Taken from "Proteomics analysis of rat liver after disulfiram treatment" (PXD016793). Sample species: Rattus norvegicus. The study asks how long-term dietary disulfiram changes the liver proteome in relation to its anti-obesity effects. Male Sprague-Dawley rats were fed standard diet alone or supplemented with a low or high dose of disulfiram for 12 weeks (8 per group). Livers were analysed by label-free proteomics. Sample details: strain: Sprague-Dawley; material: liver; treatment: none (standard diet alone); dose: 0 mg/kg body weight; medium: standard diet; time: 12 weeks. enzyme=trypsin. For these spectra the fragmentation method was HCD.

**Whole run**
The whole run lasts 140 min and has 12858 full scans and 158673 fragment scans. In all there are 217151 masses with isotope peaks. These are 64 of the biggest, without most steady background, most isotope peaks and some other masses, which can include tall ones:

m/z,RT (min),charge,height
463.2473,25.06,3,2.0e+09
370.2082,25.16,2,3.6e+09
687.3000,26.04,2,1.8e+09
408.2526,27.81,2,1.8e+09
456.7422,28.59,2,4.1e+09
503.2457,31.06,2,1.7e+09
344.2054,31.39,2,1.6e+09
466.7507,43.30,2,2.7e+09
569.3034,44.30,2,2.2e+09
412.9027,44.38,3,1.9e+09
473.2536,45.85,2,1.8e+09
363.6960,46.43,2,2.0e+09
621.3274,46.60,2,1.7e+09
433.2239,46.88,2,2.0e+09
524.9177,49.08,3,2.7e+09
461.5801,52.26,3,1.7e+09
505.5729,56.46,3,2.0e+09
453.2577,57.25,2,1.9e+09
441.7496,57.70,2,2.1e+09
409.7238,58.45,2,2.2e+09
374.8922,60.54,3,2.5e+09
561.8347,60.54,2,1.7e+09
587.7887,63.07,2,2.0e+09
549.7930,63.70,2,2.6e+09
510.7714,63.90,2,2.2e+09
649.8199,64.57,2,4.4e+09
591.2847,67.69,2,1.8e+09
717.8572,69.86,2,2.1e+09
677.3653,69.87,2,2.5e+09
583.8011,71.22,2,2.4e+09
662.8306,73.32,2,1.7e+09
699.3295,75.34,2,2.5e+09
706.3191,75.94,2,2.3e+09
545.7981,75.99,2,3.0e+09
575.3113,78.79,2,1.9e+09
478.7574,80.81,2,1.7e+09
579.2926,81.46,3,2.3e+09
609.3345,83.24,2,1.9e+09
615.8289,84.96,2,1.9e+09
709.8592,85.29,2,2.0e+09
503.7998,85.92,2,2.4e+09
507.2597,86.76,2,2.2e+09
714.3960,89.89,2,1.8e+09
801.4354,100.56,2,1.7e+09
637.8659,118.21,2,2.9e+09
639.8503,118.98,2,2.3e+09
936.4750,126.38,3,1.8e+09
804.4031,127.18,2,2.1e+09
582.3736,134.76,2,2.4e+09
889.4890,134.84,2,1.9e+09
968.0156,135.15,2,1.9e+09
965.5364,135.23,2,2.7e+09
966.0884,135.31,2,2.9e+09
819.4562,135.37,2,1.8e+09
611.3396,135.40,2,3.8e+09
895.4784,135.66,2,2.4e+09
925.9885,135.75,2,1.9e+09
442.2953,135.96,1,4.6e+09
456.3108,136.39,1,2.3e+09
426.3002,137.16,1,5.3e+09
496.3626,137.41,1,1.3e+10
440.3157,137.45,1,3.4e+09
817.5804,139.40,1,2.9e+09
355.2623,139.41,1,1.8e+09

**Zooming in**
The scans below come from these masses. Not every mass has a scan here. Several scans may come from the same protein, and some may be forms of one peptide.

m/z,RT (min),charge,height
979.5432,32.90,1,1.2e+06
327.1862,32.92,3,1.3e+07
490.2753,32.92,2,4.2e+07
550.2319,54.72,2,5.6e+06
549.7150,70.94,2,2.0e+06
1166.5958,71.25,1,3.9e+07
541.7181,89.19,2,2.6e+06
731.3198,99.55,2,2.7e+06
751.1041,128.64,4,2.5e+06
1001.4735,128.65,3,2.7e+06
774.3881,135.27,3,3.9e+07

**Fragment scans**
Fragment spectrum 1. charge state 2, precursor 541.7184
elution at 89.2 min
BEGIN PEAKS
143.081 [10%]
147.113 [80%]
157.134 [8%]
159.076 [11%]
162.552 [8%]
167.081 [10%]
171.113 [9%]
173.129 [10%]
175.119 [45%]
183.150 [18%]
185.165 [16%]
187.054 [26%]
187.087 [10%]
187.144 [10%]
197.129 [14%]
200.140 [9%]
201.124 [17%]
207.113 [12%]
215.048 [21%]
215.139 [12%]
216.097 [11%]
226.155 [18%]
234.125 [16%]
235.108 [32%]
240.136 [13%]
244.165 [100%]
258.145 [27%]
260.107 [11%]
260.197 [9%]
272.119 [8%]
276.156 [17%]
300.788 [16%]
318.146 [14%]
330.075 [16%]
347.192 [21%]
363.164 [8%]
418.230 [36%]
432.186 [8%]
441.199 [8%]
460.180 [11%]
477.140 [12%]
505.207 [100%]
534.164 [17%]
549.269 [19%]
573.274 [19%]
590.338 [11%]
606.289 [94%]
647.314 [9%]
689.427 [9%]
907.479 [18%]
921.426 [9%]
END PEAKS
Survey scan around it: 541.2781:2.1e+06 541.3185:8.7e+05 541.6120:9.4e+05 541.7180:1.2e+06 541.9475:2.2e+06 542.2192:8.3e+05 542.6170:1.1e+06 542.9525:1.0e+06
Best candidate: C(pyrocam)ADFGMAAEK (0.75); else something else (0.25)
Fragment annotation:
y1 +K: 147.11
y2 +E: 276.16
y3 +A: 347.19
y4 +A: 418.23
y5 +M: 549.27
y6 +G: 606.29
b2 +C(pyrocam)A: 215.05
b3 +D: 330.08
b4 +F: 477.14
b5 +G: 534.16
y2-H2O: 258.15
a2: 187.05
int. GMA: 260.11

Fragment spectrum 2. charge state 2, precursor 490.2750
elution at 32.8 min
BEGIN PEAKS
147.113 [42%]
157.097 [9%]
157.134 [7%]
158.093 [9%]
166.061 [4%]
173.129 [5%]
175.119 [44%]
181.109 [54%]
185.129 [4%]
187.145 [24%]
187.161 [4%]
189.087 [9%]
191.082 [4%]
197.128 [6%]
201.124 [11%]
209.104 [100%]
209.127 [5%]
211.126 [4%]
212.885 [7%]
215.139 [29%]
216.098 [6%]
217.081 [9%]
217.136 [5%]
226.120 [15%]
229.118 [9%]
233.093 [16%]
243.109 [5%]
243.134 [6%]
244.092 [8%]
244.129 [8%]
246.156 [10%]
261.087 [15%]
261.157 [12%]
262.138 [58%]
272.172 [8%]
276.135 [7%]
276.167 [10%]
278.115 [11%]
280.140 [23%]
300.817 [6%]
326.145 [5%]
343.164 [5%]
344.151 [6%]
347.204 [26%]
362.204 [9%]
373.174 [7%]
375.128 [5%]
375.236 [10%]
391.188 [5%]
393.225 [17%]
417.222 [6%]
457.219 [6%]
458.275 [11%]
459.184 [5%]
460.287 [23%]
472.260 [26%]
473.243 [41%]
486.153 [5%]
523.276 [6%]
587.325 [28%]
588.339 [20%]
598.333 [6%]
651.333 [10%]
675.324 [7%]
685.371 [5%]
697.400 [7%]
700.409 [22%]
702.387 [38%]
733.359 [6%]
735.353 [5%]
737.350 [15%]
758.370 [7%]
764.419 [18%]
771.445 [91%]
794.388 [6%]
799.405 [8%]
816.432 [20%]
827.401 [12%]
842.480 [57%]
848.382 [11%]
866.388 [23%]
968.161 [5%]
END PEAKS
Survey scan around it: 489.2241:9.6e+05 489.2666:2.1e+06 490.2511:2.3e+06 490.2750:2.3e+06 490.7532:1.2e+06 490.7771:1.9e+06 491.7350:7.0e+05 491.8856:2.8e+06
Best candidate: HAALLGGGQR (0.99)
Fragment annotation:
y1 +R: 175.12
y4 +GGQ: 417.22
y6 +LG: 587.33
y7 +L: 700.41
y8 +A: 771.45
y9 +A: 842.48
b2 +HA: 209.10
b3 +A: 280.14
b4 +L: 393.23
y1-NH3: 158.09
y5-NH3: 457.22
a2: 181.11
int. GGQ: 243.11
Further peaks fit a co-eluting peptide: YNNQLATR [z=2] - y2 276.17, b2 278.12, y3 347.20, y4 460.29, y6 702.39, y7 816.43

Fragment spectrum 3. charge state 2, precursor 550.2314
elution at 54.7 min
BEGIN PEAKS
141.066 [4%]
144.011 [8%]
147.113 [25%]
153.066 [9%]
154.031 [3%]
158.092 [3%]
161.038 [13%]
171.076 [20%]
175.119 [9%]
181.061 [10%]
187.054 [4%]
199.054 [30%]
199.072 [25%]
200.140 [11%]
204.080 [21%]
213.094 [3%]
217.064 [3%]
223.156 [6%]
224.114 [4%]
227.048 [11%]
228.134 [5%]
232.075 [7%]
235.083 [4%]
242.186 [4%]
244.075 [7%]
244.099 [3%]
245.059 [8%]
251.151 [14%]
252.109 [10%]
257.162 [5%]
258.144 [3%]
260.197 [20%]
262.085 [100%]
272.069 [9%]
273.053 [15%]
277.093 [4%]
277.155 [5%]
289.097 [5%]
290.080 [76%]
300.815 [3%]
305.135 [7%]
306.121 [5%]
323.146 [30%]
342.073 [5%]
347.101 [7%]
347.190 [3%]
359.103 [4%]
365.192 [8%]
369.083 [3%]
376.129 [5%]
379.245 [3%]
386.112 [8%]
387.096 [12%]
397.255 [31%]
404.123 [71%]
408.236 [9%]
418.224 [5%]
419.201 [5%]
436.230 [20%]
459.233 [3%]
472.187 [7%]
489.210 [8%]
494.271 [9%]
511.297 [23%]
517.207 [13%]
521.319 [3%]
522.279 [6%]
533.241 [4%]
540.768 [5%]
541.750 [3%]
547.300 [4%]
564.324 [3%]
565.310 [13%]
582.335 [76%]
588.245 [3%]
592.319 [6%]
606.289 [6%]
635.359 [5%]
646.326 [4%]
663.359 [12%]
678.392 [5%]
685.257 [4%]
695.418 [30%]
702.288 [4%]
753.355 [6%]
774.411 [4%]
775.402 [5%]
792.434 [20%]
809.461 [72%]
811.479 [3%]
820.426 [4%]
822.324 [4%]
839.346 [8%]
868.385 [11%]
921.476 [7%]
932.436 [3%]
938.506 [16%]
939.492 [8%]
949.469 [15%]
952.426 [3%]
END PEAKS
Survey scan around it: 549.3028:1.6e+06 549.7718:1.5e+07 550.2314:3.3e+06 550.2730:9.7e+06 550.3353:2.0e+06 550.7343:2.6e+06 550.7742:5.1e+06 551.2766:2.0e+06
Best candidate: C(cam)ADFGMAAEK (0.90)
Fragment annotation:
y1 +K: 147.11
y3 +AE: 347.19
y4 +A: 418.22
y6 +GM: 606.29
y7 +F: 753.36
y8 +D: 868.39
b2 +C(cam)A: 232.08
b3 +D: 347.10
y2-H2O: 258.14
a2: 204.08

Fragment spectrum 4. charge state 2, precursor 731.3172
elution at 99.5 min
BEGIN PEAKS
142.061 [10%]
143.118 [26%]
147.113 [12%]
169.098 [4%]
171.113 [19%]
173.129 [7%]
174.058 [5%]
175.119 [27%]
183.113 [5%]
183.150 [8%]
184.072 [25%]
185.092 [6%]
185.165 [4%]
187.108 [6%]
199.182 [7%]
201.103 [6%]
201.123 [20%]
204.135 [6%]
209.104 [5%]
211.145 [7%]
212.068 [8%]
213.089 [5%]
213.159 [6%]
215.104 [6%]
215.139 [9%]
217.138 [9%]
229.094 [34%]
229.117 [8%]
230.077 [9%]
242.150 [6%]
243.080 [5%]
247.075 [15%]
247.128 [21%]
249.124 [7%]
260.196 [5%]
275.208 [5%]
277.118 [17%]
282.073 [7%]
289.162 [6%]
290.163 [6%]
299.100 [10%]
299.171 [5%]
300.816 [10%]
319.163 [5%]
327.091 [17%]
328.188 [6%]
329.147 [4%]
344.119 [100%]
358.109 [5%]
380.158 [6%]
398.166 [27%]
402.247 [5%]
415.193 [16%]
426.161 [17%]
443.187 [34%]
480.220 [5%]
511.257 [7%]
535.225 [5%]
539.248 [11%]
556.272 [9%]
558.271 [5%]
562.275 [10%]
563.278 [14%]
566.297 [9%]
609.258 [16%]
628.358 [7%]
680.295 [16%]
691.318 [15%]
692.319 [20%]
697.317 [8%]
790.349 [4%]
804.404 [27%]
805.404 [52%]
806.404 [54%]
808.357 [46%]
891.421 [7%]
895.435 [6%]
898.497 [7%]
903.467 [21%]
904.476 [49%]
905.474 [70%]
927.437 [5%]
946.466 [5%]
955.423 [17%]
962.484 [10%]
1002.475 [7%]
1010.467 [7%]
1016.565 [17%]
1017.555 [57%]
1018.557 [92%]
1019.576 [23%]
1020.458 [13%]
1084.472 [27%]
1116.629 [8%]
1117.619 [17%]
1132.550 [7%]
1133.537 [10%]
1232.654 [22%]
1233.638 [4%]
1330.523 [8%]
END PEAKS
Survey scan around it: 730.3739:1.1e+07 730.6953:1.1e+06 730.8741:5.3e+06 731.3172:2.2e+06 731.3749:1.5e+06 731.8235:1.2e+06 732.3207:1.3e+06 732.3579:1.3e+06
Best candidate: HAVGDEAQFEMDI (0.90)
Fragment annotation:
y2 +DI: 247.13
b2 +HA: 209.10
b5 +VGD: 480.22
b6 +E: 609.26
b7 +A: 680.30
b8 +Q: 808.36
b9 +F: 955.42
b10 +E: 1084.47
b12 +MD: 1330.52
y2-H2O: 229.12
b3-H2O: 290.16
b8-H2O: 790.35

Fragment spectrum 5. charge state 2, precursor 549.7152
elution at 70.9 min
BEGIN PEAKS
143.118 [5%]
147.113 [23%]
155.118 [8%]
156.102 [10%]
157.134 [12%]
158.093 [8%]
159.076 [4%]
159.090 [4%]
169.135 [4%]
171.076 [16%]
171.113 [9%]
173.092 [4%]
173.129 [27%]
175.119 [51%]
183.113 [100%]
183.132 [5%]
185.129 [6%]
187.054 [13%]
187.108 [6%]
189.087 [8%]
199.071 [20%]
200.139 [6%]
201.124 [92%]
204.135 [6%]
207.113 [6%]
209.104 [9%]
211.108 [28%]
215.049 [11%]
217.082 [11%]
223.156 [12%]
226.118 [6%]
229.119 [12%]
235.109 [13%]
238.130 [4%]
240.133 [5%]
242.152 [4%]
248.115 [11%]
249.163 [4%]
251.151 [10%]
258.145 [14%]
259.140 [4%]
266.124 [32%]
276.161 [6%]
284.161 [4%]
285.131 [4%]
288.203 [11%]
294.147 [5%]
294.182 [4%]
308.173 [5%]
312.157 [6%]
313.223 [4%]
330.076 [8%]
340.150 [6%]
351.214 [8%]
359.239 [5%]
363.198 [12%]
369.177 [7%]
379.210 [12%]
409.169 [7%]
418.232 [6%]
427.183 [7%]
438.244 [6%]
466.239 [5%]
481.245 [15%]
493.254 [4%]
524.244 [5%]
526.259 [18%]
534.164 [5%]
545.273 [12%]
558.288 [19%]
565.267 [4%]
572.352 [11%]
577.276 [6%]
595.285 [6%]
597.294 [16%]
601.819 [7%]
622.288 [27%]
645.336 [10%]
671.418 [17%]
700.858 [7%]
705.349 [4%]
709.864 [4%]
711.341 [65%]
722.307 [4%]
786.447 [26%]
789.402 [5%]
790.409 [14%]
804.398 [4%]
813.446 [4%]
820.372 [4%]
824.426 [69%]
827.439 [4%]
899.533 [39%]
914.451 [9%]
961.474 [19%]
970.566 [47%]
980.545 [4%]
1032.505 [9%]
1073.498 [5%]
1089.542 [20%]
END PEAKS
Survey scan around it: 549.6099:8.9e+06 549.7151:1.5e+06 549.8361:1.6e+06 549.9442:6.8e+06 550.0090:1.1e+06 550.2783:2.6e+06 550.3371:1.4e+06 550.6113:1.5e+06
Best candidate: C(pyrocam)ADFGM(ox)AAEK (0.40); else something else (0.60)
Fragment annotation:
y1 +K: 147.11
y4 +AAE: 418.23
y5 +M(ox): 565.27
y6 +G: 622.29
b2 +C(pyrocam)A: 215.05
b3 +D: 330.08
b5 +FG: 534.16
y2-H2O: 258.15
y6-CH4SO: 558.29
a2: 187.05

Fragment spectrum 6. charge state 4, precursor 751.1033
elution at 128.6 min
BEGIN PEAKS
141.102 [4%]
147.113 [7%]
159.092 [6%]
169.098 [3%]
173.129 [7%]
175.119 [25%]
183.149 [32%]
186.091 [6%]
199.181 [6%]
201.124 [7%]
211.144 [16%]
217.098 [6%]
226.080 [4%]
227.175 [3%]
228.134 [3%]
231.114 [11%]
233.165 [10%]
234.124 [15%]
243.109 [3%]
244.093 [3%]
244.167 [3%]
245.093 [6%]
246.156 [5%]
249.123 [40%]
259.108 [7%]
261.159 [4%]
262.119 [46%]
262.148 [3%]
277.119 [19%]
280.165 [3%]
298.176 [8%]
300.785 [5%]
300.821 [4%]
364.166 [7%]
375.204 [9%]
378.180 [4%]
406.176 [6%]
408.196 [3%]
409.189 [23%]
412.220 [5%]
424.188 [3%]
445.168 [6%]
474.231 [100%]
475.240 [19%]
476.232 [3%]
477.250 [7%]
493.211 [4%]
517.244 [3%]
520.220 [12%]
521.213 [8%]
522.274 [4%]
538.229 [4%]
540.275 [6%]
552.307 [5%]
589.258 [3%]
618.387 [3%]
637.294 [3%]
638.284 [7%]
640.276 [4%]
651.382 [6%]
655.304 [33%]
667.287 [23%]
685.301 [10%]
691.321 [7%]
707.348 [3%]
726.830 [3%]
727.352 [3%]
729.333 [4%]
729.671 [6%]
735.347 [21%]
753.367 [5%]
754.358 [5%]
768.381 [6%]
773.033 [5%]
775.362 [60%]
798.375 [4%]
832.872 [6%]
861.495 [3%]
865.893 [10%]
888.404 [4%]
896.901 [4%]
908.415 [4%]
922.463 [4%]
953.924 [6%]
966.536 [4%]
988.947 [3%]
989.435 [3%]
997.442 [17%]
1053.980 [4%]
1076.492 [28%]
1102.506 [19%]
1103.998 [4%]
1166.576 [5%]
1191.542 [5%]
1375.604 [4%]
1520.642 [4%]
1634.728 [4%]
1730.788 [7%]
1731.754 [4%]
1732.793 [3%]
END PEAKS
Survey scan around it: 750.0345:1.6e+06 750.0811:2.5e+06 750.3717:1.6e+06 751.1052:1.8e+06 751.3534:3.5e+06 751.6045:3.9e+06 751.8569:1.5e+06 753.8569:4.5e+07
Best candidate: EFFNFLPLSNQDPAPIREC(cam)HDPSDR (0.99)
Fragment annotation:
y1 +R: 175.12
y4 +PSD: 474.23
y5 +D: 589.26
y11^2: 691.32
y12^2 +A: 726.83
y13^2 +P: 775.36
y13^3: 517.24
y14^2 +D: 832.87
y15^2 +Q: 896.90
y16^2 +N: 953.92
y17^2 +S: 997.44
y18^2 +L: 1053.98
y19^2 +P: 1102.51
y19^3: 735.35
y20^3 +L: 773.03
b2 +EF: 277.12
b3 +F: 424.19
b4 +N: 538.23
b5 +F: 685.30
b6 +L: 798.38
y15-NH3^2: 888.40
y17-NH3^2: 988.95
b2-H2O: 259.11
b3-H2O: 406.18
b4-H2O: 520.22
b4-NH3: 521.21
b5-H2O: 667.29
a2: 249.12
int. PA-CO: 141.10
int. PA: 169.10
int. LS-CO: 173.13
int. LP-CO: 183.15
int. LS: 201.12
int. LP: 211.14
int. FL-CO: 233.17
int. FN-CO: 234.12
int. NQ: 243.11
int. QD: 244.09
int. FL: 261.16
int. FN: 262.12
int. PLS-H2O: 280.17
int. PLS: 298.18
int. NFL: 375.20
int. FFN: 409.19
int. PLSN: 412.22
int. SNQD: 445.17
int. FNFL: 522.27
int. PLSNQ: 540.28
int. PLSNQD: 655.30

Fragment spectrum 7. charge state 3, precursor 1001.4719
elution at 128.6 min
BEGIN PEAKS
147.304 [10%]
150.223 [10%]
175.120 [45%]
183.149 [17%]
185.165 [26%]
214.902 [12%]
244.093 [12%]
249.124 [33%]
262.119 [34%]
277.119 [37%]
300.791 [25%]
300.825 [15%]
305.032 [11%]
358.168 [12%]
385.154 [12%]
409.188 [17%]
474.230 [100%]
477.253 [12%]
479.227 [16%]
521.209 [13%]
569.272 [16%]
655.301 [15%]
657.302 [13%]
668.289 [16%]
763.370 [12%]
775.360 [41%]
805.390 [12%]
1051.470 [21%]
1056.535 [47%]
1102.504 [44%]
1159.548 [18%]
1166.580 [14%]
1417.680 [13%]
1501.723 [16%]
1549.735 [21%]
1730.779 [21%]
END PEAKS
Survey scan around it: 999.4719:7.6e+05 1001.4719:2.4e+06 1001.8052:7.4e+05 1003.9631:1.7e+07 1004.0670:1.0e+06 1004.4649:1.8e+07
Best candidate: EFFNFLPLSNQDPAPIREC(cam)HDPSDR with an M+1 precursor (0.80); else EFFN(deam)FLPLSNQDPAPIREC(cam)HDPSDR (0.05)
Fragment annotation (top candidate):
y1 +R: 175.12
y4 +PSD: 474.23
y13^2: 775.36
y19^2: 1102.50
b2 +EF: 277.12
b13: 1549.74
b4-NH3: 521.21
a2: 249.12
int. QD: 244.09
int. FN: 262.12
int. FFN: 409.19
int. PLSNQD: 655.30

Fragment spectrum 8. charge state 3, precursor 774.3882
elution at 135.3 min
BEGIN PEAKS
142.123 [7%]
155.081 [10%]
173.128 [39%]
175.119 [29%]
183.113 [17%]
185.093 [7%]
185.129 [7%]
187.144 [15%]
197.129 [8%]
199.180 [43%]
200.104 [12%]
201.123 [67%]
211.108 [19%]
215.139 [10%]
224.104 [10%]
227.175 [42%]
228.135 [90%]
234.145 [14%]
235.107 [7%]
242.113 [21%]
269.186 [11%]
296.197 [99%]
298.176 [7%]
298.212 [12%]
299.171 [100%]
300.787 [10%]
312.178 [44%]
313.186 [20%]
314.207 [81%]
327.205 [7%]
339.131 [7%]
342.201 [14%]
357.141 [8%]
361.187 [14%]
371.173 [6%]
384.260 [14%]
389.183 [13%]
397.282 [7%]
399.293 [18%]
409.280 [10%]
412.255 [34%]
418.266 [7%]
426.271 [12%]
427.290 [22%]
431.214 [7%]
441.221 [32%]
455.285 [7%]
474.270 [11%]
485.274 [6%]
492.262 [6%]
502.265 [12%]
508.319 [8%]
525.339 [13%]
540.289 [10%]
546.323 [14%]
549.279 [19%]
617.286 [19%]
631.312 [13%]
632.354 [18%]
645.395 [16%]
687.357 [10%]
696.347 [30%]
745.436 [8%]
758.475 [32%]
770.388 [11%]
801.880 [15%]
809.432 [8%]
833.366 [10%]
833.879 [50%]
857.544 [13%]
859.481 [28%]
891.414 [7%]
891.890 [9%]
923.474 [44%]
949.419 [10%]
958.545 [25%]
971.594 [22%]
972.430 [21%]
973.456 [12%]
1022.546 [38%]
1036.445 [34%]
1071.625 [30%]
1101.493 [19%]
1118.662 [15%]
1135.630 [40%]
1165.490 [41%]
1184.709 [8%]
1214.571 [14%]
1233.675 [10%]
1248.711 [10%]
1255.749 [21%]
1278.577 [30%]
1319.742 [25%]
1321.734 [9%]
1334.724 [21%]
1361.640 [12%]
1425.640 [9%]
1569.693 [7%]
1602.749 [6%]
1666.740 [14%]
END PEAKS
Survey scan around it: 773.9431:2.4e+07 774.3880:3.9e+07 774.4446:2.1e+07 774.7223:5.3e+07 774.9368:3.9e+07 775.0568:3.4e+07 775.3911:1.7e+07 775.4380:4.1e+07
Best candidate: ISLLLDPGSFLESDM(ox)FVEHR (0.99)
Fragment annotation:
y1 +R: 175.12
y2 +H: 312.18
y3 +E: 441.22
y4 +V: 540.29
y5 +F: 687.36
y7 +DM(ox): 949.42
y8 +S: 1036.45
y9 +E: 1165.49
y10 +L: 1278.58
y11 +F: 1425.64
y13 +GS: 1569.69
y14 +P: 1666.74
y14^2: 833.88
b2 +IS: 201.12
b3 +L: 314.21
b4 +L: 427.29
y6-CH4SO: 770.39
y9-CH4SO: 1101.49
y10-CH4SO: 1214.57
y11-CH4SO: 1361.64
y14-CH4SO: 1602.75
y14-CH4SO^2: 801.88
b2-H2O: 183.11
b3-H2O: 296.20
b4-H2O: 409.28
a2: 173.13
a4: 399.29
int. PGS-H2O: 224.10
int. PGS: 242.11
int. LLD: 342.20
int. DPGS: 357.14
int. PGSF: 389.18
int. LLLD: 455.29
int. PGSFL: 502.27
int. PGSFLE: 631.31
Further peaks fit a co-eluting peptide: LTTDFNVIVQALSK [z=2] - b2 215.14, y2 234.15, y4 418.27, b4 431.21, y5 546.32, y6 645.40, y7 758.48, y8 857.54, y10 1118.66, y11 1233.68, y12 1334.72

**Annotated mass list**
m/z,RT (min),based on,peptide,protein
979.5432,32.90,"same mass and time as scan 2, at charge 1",HAALLGGGQR,Pccb
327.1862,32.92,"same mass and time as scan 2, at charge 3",HAALLGGGQR,Pccb
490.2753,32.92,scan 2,HAALLGGGQR,Pccb
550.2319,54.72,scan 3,C(cam)ADFGMAAEK,Pccb
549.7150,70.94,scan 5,C(pyrocam)ADFGM(ox)AAEK (only a guess),"Pccb, if the peptide is right"
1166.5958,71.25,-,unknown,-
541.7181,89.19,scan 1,C(pyrocam)ADFGMAAEK (uncertain),"Pccb, if the peptide is right"
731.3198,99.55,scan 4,HAVGDEAQFEMDI,Eif4ebp2
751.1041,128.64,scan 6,EFFNFLPLSNQDPAPIREC(cam)HDPSDR,a variant or close relative of Pccb
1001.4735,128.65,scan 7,EFFNFLPLSNQDPAPIREC(cam)HDPSDR with an M+1 precursor (uncertain),a variant or close relative of Pccb
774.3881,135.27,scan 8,ISLLLDPGSFLESDM(ox)FVEHR,Pccb

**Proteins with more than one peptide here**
- Scans 2, 3, 6, 7 and 8: 4 peptides of Propionyl-CoA carboxylase beta chain, mitochondrial (Pccb, P07633) or of its close relatives. Scans 1 and 5 may belong here too.